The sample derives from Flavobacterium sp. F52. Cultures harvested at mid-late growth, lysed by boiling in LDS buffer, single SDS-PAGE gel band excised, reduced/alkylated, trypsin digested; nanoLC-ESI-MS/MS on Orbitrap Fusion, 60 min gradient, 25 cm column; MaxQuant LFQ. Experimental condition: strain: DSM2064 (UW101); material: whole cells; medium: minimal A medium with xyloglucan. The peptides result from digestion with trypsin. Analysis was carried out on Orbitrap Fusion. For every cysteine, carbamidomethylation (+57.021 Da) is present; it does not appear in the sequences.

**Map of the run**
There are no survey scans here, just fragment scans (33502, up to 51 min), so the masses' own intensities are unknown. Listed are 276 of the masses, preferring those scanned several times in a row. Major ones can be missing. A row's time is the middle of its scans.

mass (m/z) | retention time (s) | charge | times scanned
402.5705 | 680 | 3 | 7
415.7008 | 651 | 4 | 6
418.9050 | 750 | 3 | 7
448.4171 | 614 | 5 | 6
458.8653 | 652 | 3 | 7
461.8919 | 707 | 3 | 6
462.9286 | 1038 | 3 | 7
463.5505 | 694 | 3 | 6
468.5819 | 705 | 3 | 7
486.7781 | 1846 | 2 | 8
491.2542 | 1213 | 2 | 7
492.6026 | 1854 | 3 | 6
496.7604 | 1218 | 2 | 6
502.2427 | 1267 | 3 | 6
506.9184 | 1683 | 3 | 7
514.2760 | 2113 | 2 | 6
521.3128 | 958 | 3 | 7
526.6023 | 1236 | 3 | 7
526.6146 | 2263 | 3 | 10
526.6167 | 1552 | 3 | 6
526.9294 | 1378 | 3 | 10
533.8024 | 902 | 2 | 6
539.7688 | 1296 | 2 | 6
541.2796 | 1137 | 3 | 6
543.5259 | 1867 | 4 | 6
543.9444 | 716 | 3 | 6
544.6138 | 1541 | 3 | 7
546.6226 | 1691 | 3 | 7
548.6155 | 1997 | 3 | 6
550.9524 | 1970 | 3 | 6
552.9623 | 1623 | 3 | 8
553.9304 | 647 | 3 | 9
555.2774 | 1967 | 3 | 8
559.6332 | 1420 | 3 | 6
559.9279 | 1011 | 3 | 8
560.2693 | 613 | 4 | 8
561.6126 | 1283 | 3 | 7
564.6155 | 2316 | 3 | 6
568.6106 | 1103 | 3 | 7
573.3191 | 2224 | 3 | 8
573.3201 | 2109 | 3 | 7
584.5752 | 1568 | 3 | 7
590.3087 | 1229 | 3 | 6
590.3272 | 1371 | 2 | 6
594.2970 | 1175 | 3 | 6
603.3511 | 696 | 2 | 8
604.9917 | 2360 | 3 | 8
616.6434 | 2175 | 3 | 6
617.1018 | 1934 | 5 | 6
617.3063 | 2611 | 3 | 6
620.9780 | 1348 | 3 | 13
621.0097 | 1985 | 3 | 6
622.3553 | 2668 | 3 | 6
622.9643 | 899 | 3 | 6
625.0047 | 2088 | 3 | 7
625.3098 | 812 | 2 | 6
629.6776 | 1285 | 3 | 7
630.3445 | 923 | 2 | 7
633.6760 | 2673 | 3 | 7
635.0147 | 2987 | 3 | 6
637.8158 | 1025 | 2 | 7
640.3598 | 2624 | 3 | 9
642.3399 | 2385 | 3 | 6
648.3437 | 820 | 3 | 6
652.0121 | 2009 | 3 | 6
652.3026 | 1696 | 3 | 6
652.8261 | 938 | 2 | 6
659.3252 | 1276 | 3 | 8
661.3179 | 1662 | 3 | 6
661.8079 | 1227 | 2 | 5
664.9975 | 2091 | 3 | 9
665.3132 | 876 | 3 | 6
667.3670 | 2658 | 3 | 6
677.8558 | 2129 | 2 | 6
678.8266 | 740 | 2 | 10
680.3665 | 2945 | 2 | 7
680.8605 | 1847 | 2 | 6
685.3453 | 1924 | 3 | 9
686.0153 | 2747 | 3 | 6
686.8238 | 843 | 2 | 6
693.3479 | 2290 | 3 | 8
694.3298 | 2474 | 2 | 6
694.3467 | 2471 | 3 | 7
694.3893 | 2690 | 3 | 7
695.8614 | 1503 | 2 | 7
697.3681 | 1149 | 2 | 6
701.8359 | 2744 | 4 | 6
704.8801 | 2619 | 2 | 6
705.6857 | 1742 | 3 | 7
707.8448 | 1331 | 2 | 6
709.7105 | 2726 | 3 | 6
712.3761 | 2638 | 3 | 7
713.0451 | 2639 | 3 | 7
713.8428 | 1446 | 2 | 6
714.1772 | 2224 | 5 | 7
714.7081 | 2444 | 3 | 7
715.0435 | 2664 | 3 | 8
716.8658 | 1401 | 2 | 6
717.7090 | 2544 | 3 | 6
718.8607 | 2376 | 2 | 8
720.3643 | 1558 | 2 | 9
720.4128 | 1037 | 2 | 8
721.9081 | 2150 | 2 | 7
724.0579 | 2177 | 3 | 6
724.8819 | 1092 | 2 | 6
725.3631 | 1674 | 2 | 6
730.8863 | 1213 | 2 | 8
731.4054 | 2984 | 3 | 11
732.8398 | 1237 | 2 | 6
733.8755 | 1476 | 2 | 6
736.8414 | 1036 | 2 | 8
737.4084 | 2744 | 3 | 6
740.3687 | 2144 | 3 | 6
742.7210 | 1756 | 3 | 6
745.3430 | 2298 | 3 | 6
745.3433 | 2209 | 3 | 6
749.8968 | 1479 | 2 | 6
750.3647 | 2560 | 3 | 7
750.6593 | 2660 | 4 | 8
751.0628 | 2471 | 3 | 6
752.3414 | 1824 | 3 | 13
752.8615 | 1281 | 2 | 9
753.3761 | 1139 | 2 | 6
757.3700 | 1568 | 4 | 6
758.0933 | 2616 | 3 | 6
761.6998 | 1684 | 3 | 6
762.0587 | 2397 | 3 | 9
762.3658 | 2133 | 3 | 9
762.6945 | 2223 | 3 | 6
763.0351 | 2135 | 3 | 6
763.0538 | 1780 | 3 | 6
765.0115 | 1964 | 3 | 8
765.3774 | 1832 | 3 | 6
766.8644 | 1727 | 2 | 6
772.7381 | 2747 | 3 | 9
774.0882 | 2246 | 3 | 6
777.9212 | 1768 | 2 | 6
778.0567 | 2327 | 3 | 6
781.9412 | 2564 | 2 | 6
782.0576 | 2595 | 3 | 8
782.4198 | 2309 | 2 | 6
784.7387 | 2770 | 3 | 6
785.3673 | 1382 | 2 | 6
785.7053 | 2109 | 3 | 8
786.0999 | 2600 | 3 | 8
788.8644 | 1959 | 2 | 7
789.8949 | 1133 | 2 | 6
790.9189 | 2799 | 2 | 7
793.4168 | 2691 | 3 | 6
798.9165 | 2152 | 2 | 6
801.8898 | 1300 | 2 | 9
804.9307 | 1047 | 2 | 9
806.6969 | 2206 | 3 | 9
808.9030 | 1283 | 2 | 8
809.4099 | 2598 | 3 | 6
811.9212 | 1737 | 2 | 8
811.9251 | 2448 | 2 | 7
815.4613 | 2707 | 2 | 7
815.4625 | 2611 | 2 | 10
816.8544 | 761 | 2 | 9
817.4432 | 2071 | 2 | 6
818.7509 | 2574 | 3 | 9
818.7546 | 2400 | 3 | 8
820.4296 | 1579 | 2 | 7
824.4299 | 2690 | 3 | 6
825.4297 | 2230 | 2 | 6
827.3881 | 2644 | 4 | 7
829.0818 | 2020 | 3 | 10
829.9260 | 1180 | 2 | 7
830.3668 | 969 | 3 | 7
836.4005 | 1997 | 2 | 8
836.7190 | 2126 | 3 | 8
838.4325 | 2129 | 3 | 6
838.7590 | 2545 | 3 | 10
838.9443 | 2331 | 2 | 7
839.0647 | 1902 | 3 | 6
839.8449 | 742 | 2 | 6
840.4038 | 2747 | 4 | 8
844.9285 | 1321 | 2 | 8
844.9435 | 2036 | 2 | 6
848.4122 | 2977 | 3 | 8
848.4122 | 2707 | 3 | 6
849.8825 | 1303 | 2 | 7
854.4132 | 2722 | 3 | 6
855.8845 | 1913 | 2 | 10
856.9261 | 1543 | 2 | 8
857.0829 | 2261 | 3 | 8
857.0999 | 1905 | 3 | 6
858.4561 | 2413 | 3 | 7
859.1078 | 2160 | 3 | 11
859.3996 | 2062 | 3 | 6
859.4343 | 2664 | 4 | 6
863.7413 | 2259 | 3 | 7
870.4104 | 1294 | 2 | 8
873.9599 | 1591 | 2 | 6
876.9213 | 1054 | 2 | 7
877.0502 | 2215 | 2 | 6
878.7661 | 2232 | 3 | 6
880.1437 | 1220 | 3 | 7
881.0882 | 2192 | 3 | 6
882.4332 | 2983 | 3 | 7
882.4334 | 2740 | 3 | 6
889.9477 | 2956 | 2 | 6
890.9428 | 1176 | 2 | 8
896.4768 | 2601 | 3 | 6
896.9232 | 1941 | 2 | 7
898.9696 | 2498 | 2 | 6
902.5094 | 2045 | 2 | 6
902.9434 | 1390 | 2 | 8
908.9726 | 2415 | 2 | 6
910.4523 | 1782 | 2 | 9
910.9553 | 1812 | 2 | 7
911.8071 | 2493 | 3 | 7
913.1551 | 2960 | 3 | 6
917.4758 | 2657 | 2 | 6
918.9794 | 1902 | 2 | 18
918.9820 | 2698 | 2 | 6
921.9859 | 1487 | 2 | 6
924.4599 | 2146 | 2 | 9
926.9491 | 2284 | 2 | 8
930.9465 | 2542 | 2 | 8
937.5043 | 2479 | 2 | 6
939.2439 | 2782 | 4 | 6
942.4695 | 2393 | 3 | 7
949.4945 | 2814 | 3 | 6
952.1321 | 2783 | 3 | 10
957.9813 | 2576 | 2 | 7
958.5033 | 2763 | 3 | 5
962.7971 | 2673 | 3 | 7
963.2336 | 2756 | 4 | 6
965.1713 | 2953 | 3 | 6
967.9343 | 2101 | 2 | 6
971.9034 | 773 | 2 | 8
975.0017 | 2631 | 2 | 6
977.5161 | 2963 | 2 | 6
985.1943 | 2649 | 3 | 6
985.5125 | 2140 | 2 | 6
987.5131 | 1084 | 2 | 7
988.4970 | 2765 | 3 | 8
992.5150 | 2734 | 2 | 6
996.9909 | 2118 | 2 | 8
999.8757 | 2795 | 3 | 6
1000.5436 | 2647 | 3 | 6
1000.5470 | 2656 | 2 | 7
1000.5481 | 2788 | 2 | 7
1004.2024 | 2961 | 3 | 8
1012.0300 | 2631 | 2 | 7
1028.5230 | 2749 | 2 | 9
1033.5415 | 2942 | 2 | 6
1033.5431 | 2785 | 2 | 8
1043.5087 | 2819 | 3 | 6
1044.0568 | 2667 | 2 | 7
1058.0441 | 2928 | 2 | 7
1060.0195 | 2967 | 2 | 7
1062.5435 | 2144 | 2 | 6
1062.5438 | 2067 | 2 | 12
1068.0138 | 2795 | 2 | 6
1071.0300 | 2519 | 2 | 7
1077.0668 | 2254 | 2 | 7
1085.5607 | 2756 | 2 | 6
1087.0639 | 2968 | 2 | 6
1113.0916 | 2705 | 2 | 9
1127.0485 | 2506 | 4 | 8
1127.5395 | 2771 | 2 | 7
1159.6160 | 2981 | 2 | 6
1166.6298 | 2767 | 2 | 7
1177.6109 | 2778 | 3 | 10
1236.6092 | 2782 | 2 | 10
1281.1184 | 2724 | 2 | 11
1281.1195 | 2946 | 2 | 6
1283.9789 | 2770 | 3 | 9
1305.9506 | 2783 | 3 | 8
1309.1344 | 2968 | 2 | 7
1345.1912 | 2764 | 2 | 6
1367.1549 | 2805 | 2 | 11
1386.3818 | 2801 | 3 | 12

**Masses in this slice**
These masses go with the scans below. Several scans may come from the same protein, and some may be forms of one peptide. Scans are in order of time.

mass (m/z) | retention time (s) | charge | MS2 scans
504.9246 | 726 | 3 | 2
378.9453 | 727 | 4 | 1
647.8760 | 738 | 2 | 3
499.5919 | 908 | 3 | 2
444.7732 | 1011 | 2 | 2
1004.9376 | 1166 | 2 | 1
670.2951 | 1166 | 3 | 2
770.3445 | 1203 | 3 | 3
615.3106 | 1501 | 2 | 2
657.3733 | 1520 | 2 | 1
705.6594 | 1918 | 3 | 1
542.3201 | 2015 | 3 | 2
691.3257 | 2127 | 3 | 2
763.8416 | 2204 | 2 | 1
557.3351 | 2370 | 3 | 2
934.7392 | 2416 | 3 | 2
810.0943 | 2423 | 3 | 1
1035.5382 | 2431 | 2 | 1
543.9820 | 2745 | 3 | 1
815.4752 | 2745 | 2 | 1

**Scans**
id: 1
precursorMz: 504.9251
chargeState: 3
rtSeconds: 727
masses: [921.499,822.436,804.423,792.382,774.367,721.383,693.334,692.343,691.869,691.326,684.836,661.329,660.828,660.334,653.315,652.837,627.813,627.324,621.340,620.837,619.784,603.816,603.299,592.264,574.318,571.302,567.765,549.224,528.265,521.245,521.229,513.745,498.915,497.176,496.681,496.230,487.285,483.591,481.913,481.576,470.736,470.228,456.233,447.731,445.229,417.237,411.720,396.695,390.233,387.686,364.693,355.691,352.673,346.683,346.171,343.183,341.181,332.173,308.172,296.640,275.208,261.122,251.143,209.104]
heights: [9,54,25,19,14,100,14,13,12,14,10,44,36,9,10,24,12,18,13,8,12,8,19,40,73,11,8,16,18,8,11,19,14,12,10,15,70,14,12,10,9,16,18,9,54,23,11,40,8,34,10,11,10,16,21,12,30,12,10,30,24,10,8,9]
Top hit: AHVHM(+15.99)VTFSPDKK
How sure: 99%
Other contenders: none found
Explained peaks: b2 (209.104) | y2 (275.208) | b5 2+ (296.640) | b3 (308.172) | int PDK (341.181) | b6 2+ (346.171) | b7-H2O 2+ (387.686) | y3 (390.233) | b7 2+ (396.695) | y7 2+ (411.720) | a4 (417.237) | b4 (445.229) | b8 2+ (470.228) | parent-CH4SO 3+ (483.591) | y4 (487.285) | parent-H2O 3+ (498.915) | b9 2+ (513.745) | int HVHM(+15.99) (521.229) | b5-CH4SO (528.265) | y10-CH4SO 2+ (571.302) | y5 (574.318) | b5 (592.264) | y10 2+ (603.299) | b11 2+ (619.784) | y11-CH4SO 2+ (620.837) | y11 2+ (652.837) | b6 (691.326) | y6 (721.383) | b7-H2O (774.367) | b7 (792.382) | y7-H2O (804.423) | y7 (822.436) | y8 (921.499)

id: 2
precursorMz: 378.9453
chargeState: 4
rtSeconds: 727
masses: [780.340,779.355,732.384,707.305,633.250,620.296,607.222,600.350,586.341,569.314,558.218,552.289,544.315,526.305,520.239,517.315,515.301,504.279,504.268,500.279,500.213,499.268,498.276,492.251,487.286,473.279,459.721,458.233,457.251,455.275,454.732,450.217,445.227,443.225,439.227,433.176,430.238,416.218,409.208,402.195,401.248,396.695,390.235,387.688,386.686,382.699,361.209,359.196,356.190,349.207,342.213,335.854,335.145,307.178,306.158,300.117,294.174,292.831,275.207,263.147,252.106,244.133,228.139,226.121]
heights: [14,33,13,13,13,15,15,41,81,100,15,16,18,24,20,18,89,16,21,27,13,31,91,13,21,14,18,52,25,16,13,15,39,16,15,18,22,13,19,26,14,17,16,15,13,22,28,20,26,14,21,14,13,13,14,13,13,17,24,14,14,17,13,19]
The same neutral mass as scan 1, in a different charge state and at about the same time. The peaks in common include scan 1's b4, b7 2+, y2, y3 and y4.
Top hit: AHVHM(+15.99)VTFSPDKK
How sure: 90%
Other contenders: none found
Explained peaks: y2 (275.207) | b7-H2O 2+ (387.688) | y3 (390.235) | b7 2+ (396.695) | b4 (445.227) | y4 (487.286)

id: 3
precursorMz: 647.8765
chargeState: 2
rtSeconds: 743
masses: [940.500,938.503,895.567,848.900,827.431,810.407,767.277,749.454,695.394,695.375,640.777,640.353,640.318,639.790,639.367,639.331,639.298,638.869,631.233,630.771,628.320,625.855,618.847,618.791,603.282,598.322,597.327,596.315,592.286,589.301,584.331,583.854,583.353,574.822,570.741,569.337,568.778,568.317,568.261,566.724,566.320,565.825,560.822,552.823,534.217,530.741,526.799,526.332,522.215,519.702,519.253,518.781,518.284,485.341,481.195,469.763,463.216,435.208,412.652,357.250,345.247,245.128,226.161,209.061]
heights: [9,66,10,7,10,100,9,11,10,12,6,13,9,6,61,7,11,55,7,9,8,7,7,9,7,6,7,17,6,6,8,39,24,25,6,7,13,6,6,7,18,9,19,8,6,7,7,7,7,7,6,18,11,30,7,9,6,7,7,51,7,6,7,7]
Top hit: ENRPVVDKPIK
How sure: 99%
Other contenders: none found
Explained peaks: y3 (357.250) | b8 2+ (469.763) | y4 (485.341) | b9 2+ (518.284) | y9 2+ (526.332) | b10-H2O 2+ (565.825) | b10-NH3 2+ (566.320) | a5 (568.317) | b10 2+ (574.822) | y10 2+ (583.353) | b5 (596.315) | parent-H2O 2+ (638.869) | parent-NH3 2+ (639.367) | b6 (695.375) | b7 (810.407) | y8 (895.567) | b8 (938.503)

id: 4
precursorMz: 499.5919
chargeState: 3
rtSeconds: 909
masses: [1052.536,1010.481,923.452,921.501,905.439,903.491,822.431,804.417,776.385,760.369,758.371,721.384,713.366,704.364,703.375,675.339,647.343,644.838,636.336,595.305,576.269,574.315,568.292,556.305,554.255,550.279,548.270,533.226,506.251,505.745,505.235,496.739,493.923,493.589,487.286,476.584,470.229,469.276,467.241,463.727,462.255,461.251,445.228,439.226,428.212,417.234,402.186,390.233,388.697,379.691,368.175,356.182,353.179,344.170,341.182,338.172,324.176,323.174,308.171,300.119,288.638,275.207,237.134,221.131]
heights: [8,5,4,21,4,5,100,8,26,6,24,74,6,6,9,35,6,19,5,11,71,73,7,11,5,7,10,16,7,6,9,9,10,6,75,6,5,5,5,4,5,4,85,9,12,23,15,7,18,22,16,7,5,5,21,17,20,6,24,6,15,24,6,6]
Compared with scan 2, the neutral mass is about 16.00 Da lighter. The peaks in common include scan 2's b4, y2, y3 and y4. Moved by the same mass, divided by the ion's charge: that scan's b7 2+ to 388.697.
Top hit: AHVHMVTFSPDKK
How sure: 99%
Other contenders: none found
Explained peaks: int HV (237.134) | y2 (275.207) | b5 2+ (288.638) | int SPD (300.119) | b3 (308.171) | b6 2+ (338.172) | int PDK (341.182) | int VHM (368.175) | b7-H2O 2+ (379.691) | b7 2+ (388.697) | y3 (390.233) | a4 (417.234) | int SPDK (428.212) | b4 (445.228) | y8 2+ (461.251) | int VHMV (467.241) | y4-H2O (469.276) | y4 (487.286) | parent-H2O 3+ (493.589) | parent-H2O 3+ isotope (493.923) | b9-H2O 2+ (496.739) | int HVHM (505.235) | b9 2+ (505.745) | b9 2+ isotope (506.251) | y5-H2O (556.305) | y5 (574.315) | b5 (576.269) | y10 2+ (595.305) | y11 2+ (644.838) | a6 (647.343) | b6 (675.339) | y6-H2O (703.375) | y6-NH3 (704.364) | y12 2+ (713.366) | y6 (721.384) | b7-H2O (758.371) | b7 (776.385) | y7-H2O (804.417) | y7 (822.431) | y8-H2O (903.491) | b8-H2O (905.439) | y8 (921.501) | b8 (923.452) | b9 (1010.481) | y9 (1052.536)

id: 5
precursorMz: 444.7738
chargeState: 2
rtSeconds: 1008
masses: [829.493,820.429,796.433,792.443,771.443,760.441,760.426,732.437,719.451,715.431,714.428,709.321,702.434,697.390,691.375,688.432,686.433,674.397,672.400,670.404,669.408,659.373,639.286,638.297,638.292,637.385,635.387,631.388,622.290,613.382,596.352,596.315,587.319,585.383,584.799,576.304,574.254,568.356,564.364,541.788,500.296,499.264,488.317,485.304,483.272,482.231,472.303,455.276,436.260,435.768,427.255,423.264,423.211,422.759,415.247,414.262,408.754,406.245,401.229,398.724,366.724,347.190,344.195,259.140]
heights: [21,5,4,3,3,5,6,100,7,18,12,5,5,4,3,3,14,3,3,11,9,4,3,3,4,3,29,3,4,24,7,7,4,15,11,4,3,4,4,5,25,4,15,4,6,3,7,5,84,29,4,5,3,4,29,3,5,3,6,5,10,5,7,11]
Top hit: RPFVITR
How sure: 99%
Other contenders: none found
Source protein: Alpha-glucosidase (NU08_2370, A0A444VZ18, Flavobacterium anhuiense)
Explained peaks: y2-NH3 (259.140) | int PFV (344.195) | y6 2+ (366.724) | b3 (401.229) | parent-H2O 2+ (435.768) | parent-NH3 2+ (436.260) | a4 (472.303) | b4-NH3 (483.272) | y4 (488.317) | b4 (500.296) | a5 (585.383) | b5-NH3 (596.352) | b5 (613.382) | y5 (635.387) | a6 (686.433) | b6 (714.428) | y6 (732.437)

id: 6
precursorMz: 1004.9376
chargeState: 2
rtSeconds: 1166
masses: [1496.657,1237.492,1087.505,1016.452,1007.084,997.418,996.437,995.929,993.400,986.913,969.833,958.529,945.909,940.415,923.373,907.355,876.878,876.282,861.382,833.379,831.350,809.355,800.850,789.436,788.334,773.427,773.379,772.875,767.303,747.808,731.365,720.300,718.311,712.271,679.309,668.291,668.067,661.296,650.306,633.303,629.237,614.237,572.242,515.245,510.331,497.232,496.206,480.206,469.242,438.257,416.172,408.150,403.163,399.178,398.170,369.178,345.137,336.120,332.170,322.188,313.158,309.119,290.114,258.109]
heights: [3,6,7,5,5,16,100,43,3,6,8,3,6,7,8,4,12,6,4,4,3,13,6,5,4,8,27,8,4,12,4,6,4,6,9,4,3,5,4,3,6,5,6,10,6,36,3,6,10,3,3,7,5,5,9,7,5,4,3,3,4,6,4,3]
Top hit: EQSAVYEDAQDGYDYKK
How sure: 99%
Other contenders: none found
Source protein: Alpha-glucosidase (NU08_2370, A0A444VZ18, Flavobacterium anhuiense)
Explained peaks: b2 (258.109) | b3 (345.137) | b4-H2O (398.170) | b4 (416.172) | b5-H2O (497.232) | b5 (515.245) | y12 2+ (747.808) | y6 (773.379) | y13-H2O 2+ (788.334) | b16-NH3 2+ (923.373) | y16 2+ (940.415) | b9 (993.400) | parent-H2O 2+ (995.929) | parent-NH3 2+ (996.437) | y8 (1016.452) | y9 (1087.505)

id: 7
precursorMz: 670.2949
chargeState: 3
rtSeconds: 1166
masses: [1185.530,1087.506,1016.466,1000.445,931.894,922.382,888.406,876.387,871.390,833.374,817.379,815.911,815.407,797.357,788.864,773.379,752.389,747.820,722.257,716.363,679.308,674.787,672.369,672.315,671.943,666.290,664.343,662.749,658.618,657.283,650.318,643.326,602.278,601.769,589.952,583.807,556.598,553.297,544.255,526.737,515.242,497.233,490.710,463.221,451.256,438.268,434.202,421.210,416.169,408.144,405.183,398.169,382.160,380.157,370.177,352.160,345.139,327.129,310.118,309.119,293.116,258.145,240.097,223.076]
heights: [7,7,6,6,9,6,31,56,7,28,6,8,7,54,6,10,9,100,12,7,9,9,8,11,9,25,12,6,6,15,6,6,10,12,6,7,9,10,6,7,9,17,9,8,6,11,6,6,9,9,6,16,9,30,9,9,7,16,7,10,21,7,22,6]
Same neutral mass as scan 6, in a different charge state and at about the same time. Recurring here: scan 6's b3, b5, y6, y8, y9 and y12 2+.
Top hit: EQSAVYEDAQDGYDYKK
How sure: 99%
Other contenders: none found
Source protein: Alpha-glucosidase (NU08_2370, A0A444VZ18, Flavobacterium anhuiense)
Explained peaks: b2-H2O (240.097) | int SAV (258.145) | b3-H2O (327.129) | b3 (345.139) | b4-H2O (398.169) | int SAVY (421.210) | y3 (438.268) | int AVYE (463.221) | b5-H2O (497.233) | b5 (515.242) | y9 2+ (544.255) | y4 (553.297) | y10 2+ (601.769) | y11-H2O 2+ (657.283) | y11 2+ (666.290) | y5 (716.363) | y12 2+ (747.820) | y6 (773.379) | y13 2+ (797.357) | y7-NH3 (871.390) | y15 2+ (876.387) | y7 (888.406) | b8 (922.382) | b16 2+ (931.894) | y8 (1016.466) | y9 (1087.506)

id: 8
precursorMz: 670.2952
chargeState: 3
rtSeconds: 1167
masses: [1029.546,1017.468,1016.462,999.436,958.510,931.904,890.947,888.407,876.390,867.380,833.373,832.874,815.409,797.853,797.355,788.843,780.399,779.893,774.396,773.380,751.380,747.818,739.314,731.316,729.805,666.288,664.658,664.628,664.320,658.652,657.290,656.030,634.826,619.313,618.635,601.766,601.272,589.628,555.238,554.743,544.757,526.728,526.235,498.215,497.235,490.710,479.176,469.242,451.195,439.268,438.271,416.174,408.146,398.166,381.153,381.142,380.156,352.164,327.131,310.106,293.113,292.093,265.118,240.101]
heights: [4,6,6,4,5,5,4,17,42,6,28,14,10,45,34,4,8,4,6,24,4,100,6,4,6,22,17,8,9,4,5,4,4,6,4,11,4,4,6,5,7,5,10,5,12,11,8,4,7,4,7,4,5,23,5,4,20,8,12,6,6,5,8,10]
Same precursor as scan 7 and at about the same time. Shared peaks include scan 7's y6, y7, y8, y10 2+, y11 2+, y12 2+, y13 2+ and y15 2+.
Top hit: EQSAVYEDAQDGYDYKK
How sure: 99%
Other contenders: none found
Source protein: Alpha-glucosidase (NU08_2370, A0A444VZ18, Flavobacterium anhuiense)
Explained peaks: b2-H2O (240.101) | int YE-CO (265.118) | int YE (293.113) | b3-H2O (327.131) | b4-H2O (398.166) | b4 (416.174) | y3 (438.271) | int YEDA (479.176) | b5-H2O (497.235) | b5-NH3 (498.215) | y10 2+ (601.766) | y11-H2O 2+ (657.290) | parent-NH3 3+ (664.628) | y11 2+ (666.288) | y12-NH3 2+ (739.314) | y12 2+ (747.818) | y6 (773.380) | y13-NH3 2+ (788.843) | y13 2+ (797.355) | y13 2+ isotope (797.853) | y14 2+ (832.874) | y15-H2O 2+ (867.380) | y15 2+ (876.390) | y7 (888.407) | y8-NH3 (999.436) | y8 (1016.462) | y8 isotope (1017.468)

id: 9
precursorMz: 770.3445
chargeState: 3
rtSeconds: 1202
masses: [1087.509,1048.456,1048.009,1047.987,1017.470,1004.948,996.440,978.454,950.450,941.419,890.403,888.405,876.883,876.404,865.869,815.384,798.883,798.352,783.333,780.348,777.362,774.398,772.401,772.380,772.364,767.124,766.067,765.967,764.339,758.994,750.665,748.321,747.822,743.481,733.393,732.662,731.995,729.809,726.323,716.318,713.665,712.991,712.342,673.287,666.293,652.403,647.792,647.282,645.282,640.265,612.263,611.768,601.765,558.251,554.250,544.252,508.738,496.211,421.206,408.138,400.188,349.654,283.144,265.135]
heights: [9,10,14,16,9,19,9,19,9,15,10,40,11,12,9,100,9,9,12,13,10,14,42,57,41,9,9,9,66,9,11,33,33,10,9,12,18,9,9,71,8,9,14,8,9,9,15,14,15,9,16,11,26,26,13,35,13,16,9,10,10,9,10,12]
Against scan 8, this peptide measures about 300.15 Da heavier. The peaks in common include scan 8's y7, y10 2+, y11 2+, y12 2+ and y15 2+. Shifted by that mass: scan 8's b4 to 716.318 (b7 here).
Top hit: N(+0.98)GKEQSAVYEDAQDGYDYKK
How sure: 95%
Other contenders: none found
Source protein: Alpha-glucosidase (NU08_2370, A0A444VZ18, Flavobacterium anhuiense)
Explained peaks: b3-H2O (283.144) | b7-H2O 2+ (349.654) | int YED (408.138) | int SAVY (421.206) | y8 2+ (508.738) | y9 2+ (544.252) | b10 2+ (554.250) | b5 (558.251) | y10 2+ (601.765) | b11 2+ (611.768) | b6 (645.282) | b12 2+ (647.282) | y11 2+ (666.293) | y18 3+ (712.991) | b7 (716.318) | y12 2+ (747.822) | y12 2+ isotope (748.321) | parent-H2O 3+ (764.339) | b8-NH3 (798.352) | b8 (815.384) | y15 2+ (876.404) | y7 (888.405) | a9 (950.450) | b9 (978.454) | y17-NH3 2+ (996.440) | y17 2+ (1004.948) | y9 (1087.509)

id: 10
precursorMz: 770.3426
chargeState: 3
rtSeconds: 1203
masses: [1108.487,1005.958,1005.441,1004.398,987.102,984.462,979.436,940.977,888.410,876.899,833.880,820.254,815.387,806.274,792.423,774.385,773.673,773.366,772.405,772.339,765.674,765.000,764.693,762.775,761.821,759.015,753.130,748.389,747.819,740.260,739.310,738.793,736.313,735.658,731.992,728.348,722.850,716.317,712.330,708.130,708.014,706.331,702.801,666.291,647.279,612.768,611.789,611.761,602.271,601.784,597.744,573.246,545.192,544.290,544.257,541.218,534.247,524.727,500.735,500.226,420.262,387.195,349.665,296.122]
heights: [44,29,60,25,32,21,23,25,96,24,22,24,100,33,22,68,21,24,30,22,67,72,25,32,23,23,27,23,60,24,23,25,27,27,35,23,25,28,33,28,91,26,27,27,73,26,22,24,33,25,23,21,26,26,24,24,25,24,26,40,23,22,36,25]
The same precursor as scan 9 and at about the same time. Shared peaks include that scan's b7, b8, b11 2+, b12 2+, y7, y9 2+, y11 2+ and y12 2+.
Top hit: N(+0.98)GKEQSAVYEDAQDGYDYKK
How sure: 60%
Other contenders: NGKEQ(+0.98)SAVYEDAQDGYDYKK, 20%
The fragments leave the site open.
Source protein: Alpha-glucosidase (NU08_2370, A0A444VZ18, Flavobacterium anhuiense), if the peptide is right
Explained peaks (top candidate): y6 2+ (387.195) | y3-H2O (420.262) | y8-NH3 2+ (500.226) | b5-NH3 (541.218) | y9 2+ (544.257) | b11 2+ (611.761) | b12 2+ (647.279) | y11 2+ (666.291) | b13-NH3 2+ (702.801) | b7 (716.317) | y12-NH3 2+ (739.310) | y12 2+ (747.819) | b8 (815.387) | y7 (888.410)

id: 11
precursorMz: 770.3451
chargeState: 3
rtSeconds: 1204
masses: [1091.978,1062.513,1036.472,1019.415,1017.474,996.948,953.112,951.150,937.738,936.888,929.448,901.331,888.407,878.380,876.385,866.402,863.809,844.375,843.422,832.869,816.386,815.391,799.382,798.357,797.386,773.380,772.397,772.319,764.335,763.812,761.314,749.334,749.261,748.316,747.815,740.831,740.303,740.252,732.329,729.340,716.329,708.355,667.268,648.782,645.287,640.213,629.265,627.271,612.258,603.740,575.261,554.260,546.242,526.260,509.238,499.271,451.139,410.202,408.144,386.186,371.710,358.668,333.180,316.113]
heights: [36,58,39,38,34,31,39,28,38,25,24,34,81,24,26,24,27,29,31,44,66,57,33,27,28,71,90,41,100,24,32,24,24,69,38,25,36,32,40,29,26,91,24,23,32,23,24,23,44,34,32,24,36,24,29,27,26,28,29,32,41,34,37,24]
Same precursor as scan 9 and at about the same time. Shared peaks include scan 9's b6, b7, b8, b10 2+, y7, y12 2+ and y15 2+.
Top hit: N(+0.98)GKEQSAVYEDAQDGYDYKK
How sure: 75%
Other contenders: none found
Source protein: Alpha-glucosidase (NU08_2370, A0A444VZ18, Flavobacterium anhuiense), if the peptide is right
Explained peaks: int EDA (316.113) | b7 2+ (358.668) | b10 2+ (554.260) | b6-H2O (627.271) | b6 (645.287) | b7 (716.329) | y12 2+ (747.815) | parent-H2O 3+ (764.335) | y6 (773.380) | b8-H2O (797.386) | b8-NH3 (798.357) | b8 (815.391) | y14 2+ (832.869) | y15 2+ (876.385) | y7 (888.407)

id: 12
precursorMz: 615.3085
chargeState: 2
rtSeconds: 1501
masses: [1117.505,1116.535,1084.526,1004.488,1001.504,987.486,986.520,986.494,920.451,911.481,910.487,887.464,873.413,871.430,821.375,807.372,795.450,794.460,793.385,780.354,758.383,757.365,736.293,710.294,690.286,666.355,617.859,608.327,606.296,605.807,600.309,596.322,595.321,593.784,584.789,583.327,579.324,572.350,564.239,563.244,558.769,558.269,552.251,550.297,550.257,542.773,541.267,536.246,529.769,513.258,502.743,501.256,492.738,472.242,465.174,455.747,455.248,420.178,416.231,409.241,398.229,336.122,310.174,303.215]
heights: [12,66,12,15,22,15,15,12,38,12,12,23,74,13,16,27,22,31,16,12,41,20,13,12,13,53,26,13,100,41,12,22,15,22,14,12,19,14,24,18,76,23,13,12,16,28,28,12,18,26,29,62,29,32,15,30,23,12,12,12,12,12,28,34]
Top hit: IDKDYWVYK
How sure: 90%
Other contenders: none found
Source protein: Alpha-glucosidase (NU08_2370, A0A444VZ18, Flavobacterium anhuiense)
Explained peaks: y2 (310.174) | y3 (409.241) | int DYW (465.174) | b4 (472.242) | y7-NH3 2+ (492.738) | y7 2+ (501.256) | y8-NH3 2+ (550.257) | y8 2+ (558.769) | int DYWV (564.239) | y4 (595.321) | y5 (758.383) | a6 (793.385) | b6 (821.375) | y6 (873.413) | b7 (920.451) | y7 (1001.504) | y8 (1116.535)

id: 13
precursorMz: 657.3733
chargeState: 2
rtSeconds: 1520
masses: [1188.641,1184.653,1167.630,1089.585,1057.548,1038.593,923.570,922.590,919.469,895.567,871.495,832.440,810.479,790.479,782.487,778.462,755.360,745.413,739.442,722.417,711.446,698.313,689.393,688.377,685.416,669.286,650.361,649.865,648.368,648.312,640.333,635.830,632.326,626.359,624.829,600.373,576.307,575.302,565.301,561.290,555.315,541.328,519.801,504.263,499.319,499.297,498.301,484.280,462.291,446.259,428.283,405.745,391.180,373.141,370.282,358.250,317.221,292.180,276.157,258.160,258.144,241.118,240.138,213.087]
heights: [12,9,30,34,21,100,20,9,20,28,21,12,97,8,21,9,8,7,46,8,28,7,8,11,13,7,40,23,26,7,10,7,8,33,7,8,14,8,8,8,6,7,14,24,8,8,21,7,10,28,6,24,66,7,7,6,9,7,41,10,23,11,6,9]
Top hit: VRIEQLAIDEK
How sure: 99%
Other contenders: none found
Explained peaks: y2-H2O (258.144) | y2 (276.157) | y3 (391.180) | b7 2+ (405.745) | b8 2+ (462.291) | b4 (498.301) | y4 (504.263) | b9 2+ (519.801) | y5 (575.302) | b5 (626.359) | parent-H2O 2+ (648.368) | y6 (688.377) | a6 (711.446) | b6-NH3 (722.417) | b6 (739.442) | a7 (782.487) | b7 (810.479) | a8 (895.567) | b8 (923.570) | b9 (1038.593) | b10 (1167.630)

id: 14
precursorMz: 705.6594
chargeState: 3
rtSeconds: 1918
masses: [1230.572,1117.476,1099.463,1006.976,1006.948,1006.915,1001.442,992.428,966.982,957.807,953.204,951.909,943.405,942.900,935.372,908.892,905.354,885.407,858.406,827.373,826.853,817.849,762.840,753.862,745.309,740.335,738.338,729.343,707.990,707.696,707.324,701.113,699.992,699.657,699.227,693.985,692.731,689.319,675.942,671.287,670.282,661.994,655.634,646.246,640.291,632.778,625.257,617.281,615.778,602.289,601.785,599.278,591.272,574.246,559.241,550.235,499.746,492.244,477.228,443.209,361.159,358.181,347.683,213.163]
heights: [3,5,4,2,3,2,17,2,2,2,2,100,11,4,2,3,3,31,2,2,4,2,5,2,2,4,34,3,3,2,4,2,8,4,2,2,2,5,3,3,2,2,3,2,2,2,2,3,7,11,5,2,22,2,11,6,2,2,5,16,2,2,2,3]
Top hit: IVSYEHEGDSIFFNTDNK
How sure: 99%
Other contenders: none found
Source protein: Alpha-glucosidase (NU08_2370, A0A444VZ18, Flavobacterium anhuiense)
Explained peaks: b2 (213.163) | y6-NH3 2+ (361.159) | y7 2+ (443.209) | y4 (477.228) | y8 2+ (499.746) | b10-H2O 2+ (550.235) | b10 2+ (559.241) | y5-NH3 (574.246) | y5 (591.272) | b11 2+ (615.778) | b12 2+ (689.319) | parent-H2O 3+ (699.657) | parent-NH3 3+ (699.992) | b6 (729.343) | y6 (738.338) | b13 2+ (762.840) | y14-H2O 2+ (817.849) | y14 2+ (826.853) | b7 (858.406) | y7 (885.407) | y16-H2O 2+ (942.900) | y16-NH3 2+ (943.405) | y16 2+ (951.909) | y17-H2O 2+ (992.428) | y17 2+ (1001.442) | b10-H2O (1099.463) | b10 (1117.476) | b11 (1230.572)

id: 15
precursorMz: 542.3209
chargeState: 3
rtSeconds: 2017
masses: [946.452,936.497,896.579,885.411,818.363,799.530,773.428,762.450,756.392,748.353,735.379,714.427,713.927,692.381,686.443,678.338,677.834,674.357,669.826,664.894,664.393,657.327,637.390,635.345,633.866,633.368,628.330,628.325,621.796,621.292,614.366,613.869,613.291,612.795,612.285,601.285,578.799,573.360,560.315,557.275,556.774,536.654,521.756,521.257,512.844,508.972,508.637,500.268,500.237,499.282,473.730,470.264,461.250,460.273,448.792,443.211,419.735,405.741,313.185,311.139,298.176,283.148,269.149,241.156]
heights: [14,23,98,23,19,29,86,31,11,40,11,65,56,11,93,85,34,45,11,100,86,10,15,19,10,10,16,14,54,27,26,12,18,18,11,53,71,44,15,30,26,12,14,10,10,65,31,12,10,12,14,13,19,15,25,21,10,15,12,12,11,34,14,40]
Top hit: TPVTSDKPIILEAIK
How sure: 99%
Other contenders: none found
Explained peaks: b3 (298.176) | y8 2+ (448.792) | y4 (460.273) | b9-H2O 2+ (461.250) | b9 2+ (470.264) | int PVTSD (500.237) | y14 3+ (508.637) | y9 2+ (512.844) | parent-NH3 3+ (536.654) | y5 (573.360) | b6 (601.285) | y11 2+ (613.869) | int PVTSDK (628.330) | int PIILEA (637.390) | y12 2+ (664.393) | y12 2+ isotope (664.894) | y6 (686.443) | y13 2+ (713.927) | y13 2+ isotope (714.427) | y14 2+ (762.450) | y7 (799.530) | y8 (896.579)

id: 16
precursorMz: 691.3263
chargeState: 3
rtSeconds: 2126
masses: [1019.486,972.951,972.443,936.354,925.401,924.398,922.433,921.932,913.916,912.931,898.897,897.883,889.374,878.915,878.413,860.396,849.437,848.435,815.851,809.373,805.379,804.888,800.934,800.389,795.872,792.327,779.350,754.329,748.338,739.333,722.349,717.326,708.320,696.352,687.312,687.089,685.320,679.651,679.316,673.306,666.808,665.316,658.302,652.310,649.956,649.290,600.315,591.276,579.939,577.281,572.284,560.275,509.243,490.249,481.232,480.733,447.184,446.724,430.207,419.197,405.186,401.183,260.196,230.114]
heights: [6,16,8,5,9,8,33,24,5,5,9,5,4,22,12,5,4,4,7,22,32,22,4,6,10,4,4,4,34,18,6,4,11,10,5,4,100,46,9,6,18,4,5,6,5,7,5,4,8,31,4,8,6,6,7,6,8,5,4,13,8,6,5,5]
Top hit: QTSFLYHTGLDTMSDDLK
How sure: 99%
Other contenders: none found
Explained peaks: b2 (230.114) | y2 (260.196) | y7 2+ (405.186) | b7-H2O 2+ (430.207) | b4-NH3 (447.184) | b8-H2O 2+ (480.733) | b8-H2O 2+ isotope (481.232) | y4 (490.249) | b9-H2O 2+ (509.243) | b5-NH3 (560.275) | y5 (577.281) | y12-NH3 2+ (658.302) | y12 2+ (666.808) | parent-H2O 3+ (685.320) | y6 (708.320) | b6-H2O (722.349) | b13-H2O 2+ (739.333) | b13 2+ (748.338) | y14-H2O 2+ (795.872) | y14 2+ (804.888) | y7 (809.373) | b7-NH3 (860.396) | y15 2+ (878.413) | y15 2+ isotope (878.915) | b16-H2O 2+ (897.883) | y16-H2O 2+ (912.931) | y16 2+ (921.932) | y16 2+ isotope (922.433) | y8 (924.398) | y8 isotope (925.401) | y17 2+ (972.443) | y17 2+ isotope (972.951)

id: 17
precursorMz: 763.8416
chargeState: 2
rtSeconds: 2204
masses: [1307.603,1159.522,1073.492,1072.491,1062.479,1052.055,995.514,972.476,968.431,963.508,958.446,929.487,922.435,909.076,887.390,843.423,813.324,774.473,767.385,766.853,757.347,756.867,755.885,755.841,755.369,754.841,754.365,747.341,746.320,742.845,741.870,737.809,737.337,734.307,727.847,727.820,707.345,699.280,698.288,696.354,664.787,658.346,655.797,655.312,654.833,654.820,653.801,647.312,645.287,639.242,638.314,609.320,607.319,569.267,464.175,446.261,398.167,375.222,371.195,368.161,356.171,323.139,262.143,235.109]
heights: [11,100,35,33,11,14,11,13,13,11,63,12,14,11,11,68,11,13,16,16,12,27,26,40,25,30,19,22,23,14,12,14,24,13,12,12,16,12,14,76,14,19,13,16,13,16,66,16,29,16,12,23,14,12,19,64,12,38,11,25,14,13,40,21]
Top hit: GYFSNDFSYAIDK
How sure: 99%
Other contenders: none found
Source protein: Alpha-glucosidase (NU08_2370, A0A444VZ18, Flavobacterium anhuiense)
Explained peaks: int FS (235.109) | y2 (262.143) | b3 (368.161) | y3 (375.222) | int YFS (398.167) | y4 (446.261) | int FSND (464.175) | y5 (609.320) | y11-NH3 2+ (645.287) | y11 2+ (653.801) | y6 (696.354) | parent-H2O 2+ (754.841) | b7-H2O (813.324) | y7 (843.423) | y8 (958.446) | y9 (1072.491) | y9 isotope (1073.492) | y10 (1159.522)

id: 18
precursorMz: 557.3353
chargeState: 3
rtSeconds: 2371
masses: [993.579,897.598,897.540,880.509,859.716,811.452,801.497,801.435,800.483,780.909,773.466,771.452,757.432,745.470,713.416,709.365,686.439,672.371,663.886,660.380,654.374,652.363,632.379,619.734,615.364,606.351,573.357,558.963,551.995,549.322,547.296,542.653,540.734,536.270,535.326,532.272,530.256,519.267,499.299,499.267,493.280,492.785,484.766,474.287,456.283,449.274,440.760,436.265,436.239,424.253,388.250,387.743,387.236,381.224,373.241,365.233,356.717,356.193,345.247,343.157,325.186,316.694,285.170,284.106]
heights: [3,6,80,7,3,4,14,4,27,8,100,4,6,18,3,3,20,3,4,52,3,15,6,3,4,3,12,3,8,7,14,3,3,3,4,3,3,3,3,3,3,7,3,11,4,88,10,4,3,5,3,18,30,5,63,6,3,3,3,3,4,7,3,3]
Top hit: KRFDLIPNLVEVVK
How sure: 99%
Other contenders: none found
Explained peaks: int IPN (325.186) | y3 (345.247) | b6 2+ (387.236) | int PNLV (424.253) | y8-NH3 2+ (440.760) | y8 2+ (449.274) | y4-H2O (456.283) | y4 (474.287) | b8 2+ (492.785) | b4 (547.296) | b9 2+ (549.322) | y5 (573.357) | int PNLVEV (652.363) | b11-H2O 2+ (654.374) | b5 (660.380) | y6 (686.439) | a6 (745.470) | y13 2+ (771.452) | b6 (773.466) | y7 (800.483) | y8-NH3 (880.509) | y8 (897.540) | y9-NH3 (993.579)

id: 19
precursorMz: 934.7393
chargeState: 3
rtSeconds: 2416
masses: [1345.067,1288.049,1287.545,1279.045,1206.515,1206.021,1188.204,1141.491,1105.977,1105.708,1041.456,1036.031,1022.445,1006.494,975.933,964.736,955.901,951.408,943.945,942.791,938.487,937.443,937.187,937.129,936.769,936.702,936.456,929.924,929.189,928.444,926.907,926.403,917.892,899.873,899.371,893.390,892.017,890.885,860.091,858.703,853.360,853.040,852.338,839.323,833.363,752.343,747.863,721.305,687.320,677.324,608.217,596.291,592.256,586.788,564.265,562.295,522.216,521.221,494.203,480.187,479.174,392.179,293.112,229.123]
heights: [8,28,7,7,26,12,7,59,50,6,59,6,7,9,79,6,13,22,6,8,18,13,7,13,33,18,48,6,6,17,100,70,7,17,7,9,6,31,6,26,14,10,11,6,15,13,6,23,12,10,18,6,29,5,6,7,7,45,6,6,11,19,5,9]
Top hit: IDYEAEMVADYEHTELSEDGFNPK
How sure: 99%
Other contenders: none found
Explained peaks: int YE (293.112) | b3 (392.179) | int DYEA (479.174) | b4 (521.221) | y5 (562.295) | a5 (564.265) | b5 (592.256) | y6 (677.324) | y12 2+ (687.320) | b6 (721.305) | y14 2+ (833.363) | b7 (852.338) | y22 3+ (858.703) | y15 2+ (890.885) | y8 (893.390) | y16-NH3 2+ (917.892) | y16 2+ (926.403) | y16 2+ isotope (926.907) | b8 (951.408) | y17 2+ (975.933) | y9 (1006.494) | b9 (1022.445) | y18 2+ (1041.456) | y19 2+ (1105.977) | y20 2+ (1141.491) | y21 2+ (1206.021) | y21 2+ isotope (1206.515) | y22-NH3 2+ (1279.045) | y22 2+ (1287.545) | y23 2+ (1345.067)

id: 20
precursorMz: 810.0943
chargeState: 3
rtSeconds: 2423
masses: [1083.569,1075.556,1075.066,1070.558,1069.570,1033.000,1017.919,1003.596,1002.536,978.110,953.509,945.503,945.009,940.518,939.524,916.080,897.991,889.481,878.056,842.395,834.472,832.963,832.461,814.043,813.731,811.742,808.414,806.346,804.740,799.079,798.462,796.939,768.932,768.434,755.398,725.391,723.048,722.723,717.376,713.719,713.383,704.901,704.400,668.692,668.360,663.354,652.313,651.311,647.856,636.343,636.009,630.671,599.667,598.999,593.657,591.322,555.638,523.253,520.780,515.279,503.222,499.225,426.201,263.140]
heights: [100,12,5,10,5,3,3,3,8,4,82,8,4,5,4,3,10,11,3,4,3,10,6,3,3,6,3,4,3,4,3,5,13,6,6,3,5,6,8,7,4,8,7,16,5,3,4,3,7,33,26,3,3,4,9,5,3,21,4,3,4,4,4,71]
Top hit: GKVTEPAFHTLIIQGANQPYPF
How sure: 99%
Other contenders: none found
Explained peaks: y2 (263.140) | y3 (426.201) | int NQPY (503.222) | b5 (515.279) | y4 (523.253) | b11 2+ (591.322) | b12 2+ (647.856) | y5 (651.311) | b13 2+ (704.400) | b13 2+ isotope (704.901) | b14 2+ (768.434) | b15 2+ (796.939) | b16 2+ (832.461) | b16 2+ isotope (832.963) | b17 2+ (889.481) | b18-NH3 2+ (945.009) | b18-NH3 2+ isotope (945.503) | b18 2+ (953.509) | b20-NH3 2+ (1075.066) | b20 2+ (1083.569)

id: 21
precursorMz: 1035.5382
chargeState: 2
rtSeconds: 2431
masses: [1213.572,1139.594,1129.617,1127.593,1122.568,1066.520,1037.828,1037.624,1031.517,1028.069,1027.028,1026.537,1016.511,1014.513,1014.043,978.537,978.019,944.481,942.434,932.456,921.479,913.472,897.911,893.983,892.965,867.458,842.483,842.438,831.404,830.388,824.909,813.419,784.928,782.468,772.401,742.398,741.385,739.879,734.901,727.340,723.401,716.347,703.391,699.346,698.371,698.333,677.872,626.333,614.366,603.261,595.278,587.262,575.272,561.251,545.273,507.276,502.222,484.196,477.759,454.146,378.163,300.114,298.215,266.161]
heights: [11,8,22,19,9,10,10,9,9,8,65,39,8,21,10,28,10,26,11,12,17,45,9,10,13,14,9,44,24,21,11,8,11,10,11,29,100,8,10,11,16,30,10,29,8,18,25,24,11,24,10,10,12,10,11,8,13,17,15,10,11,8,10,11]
Top hit: N(+0.98)GISETINILTATPHSSSVK
How sure: 99%
Other contenders: none found
Explained peaks: b5-H2O (484.196) | b5 (502.222) | y5 (507.276) | int PHSSSV (595.278) | b6 (603.261) | y6-H2O (626.333) | y13 2+ (677.872) | b7-H2O (698.333) | b7 (716.347) | y7 (741.385) | y15 2+ (784.928) | b8 (830.388) | y8 (842.438) | y17 2+ (892.965) | y9 (913.472) | y19 2+ (978.019) | y10 (1014.513) | parent-H2O 2+ (1026.537) | parent-NH3 2+ (1027.028) | y11 (1127.593) | b11-H2O (1139.594)

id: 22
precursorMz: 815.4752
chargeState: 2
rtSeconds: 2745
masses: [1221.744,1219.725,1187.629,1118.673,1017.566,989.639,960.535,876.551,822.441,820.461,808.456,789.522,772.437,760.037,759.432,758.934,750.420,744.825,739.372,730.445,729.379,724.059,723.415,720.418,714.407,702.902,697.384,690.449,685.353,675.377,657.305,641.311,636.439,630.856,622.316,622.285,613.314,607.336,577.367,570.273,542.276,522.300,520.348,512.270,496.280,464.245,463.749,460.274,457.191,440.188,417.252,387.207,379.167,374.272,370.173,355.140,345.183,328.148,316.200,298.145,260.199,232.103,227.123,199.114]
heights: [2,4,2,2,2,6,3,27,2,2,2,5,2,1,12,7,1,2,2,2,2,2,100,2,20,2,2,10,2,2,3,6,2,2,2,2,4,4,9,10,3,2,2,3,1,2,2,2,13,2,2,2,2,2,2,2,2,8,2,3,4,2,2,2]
Top hit: IAPETEISVLGFILK
How sure: 99%
Other contenders: none found
Explained peaks: y2 (260.199) | int PET (328.148) | int VLGF (417.252) | int PETE (457.191) | b5 (512.270) | y4 (520.348) | int PETEI (570.273) | y5 (577.367) | a6 (613.314) | b6 (641.311) | int PETEIS (657.305) | y6 (690.449) | y13-H2O 2+ (714.407) | y13 2+ (723.415) | y14-NH3 2+ (750.420) | y14 2+ (758.934) | y14 2+ isotope (759.432) | y7 (789.522) | y8 (876.551) | y9 (989.639) | y10 (1118.673) | y11 (1219.725)

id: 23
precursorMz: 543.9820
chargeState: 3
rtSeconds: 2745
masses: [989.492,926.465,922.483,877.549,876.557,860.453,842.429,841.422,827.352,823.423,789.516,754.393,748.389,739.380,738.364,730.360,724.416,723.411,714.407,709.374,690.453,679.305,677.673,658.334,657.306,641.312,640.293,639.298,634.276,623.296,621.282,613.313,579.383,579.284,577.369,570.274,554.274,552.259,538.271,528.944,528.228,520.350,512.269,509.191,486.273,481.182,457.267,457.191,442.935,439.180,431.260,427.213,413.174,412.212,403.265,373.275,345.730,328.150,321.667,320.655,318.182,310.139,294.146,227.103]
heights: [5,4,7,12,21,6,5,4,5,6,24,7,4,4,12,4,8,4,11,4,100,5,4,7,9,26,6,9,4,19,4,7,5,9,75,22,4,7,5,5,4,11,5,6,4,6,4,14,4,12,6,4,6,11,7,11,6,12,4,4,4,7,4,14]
Same neutral mass as scan 22, at another charge and at about the same time. Shared peaks include that scan's b5, b6, y4, y5, y6, y7, y8 and y13 2+.
Top hit: IAPETEISVLGFILK
How sure: 90%
Other contenders: none found
Explained peaks: int PE (227.103) | int PET-H2O (310.139) | int LGF (318.182) | int PET (328.150) | y6 2+ (345.730) | y3 (373.275) | int LGFI (431.260) | int PETE (457.191) | b5 (512.269) | y4 (520.350) | int PETEI (570.274) | y5 (577.369) | a6 (613.313) | b6-H2O (623.296) | b6 (641.312) | int PETEIS (657.306) | y6 (690.453) | y13-H2O 2+ (714.407) | y13 2+ (723.411) | b7 (754.393) | y7 (789.516) | b8-H2O (823.423) | b8 (841.422) | y8 (876.557) | b9-H2O (922.483)

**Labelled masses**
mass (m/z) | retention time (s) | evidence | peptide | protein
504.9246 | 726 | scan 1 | AHVHM(+15.99)VTFSPDKK | -
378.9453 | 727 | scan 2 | AHVHM(+15.99)VTFSPDKK | -
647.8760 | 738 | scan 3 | ENRPVVDKPIK | -
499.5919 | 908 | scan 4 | AHVHMVTFSPDKK | -
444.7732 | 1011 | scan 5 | RPFVITR | Alpha-glucosidase (A0A444VZ18)
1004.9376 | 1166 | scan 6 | EQSAVYEDAQDGYDYKK | Alpha-glucosidase (A0A444VZ18)
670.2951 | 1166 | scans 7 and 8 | EQSAVYEDAQDGYDYKK | Alpha-glucosidase (A0A444VZ18)
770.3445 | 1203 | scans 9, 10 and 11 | N(+0.98)GKEQSAVYEDAQDGYDYKK | Alpha-glucosidase (A0A444VZ18)
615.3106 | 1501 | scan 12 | IDKDYWVYK | Alpha-glucosidase (A0A444VZ18)
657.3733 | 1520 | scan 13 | VRIEQLAIDEK | -
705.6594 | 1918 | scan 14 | IVSYEHEGDSIFFNTDNK | Alpha-glucosidase (A0A444VZ18)
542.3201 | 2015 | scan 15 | TPVTSDKPIILEAIK | -
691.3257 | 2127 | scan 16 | QTSFLYHTGLDTMSDDLK | -
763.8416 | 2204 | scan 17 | GYFSNDFSYAIDK | Alpha-glucosidase (A0A444VZ18)
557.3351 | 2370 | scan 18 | KRFDLIPNLVEVVK | -
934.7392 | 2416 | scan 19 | IDYEAEMVADYEHTELSEDGFNPK | -
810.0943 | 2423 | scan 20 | GKVTEPAFHTLIIQGANQPYPF | -
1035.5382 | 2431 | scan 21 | N(+0.98)GISETINILTATPHSSSVK | -
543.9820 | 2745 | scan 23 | IAPETEISVLGFILK | -
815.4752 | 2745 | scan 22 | IAPETEISVLGFILK | -

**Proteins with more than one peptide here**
- Scans 5, 6, 7, 8, 9, 12, 14 and 17: 6 peptides of Alpha-glucosidase (NU08_2370, A0A444VZ18, Flavobacterium anhuiense). These scans cover residues 18-35, 56-68, 338-346, 461-467 and 698-717 of its 799 residues. Scans 10 and 11 may belong here too.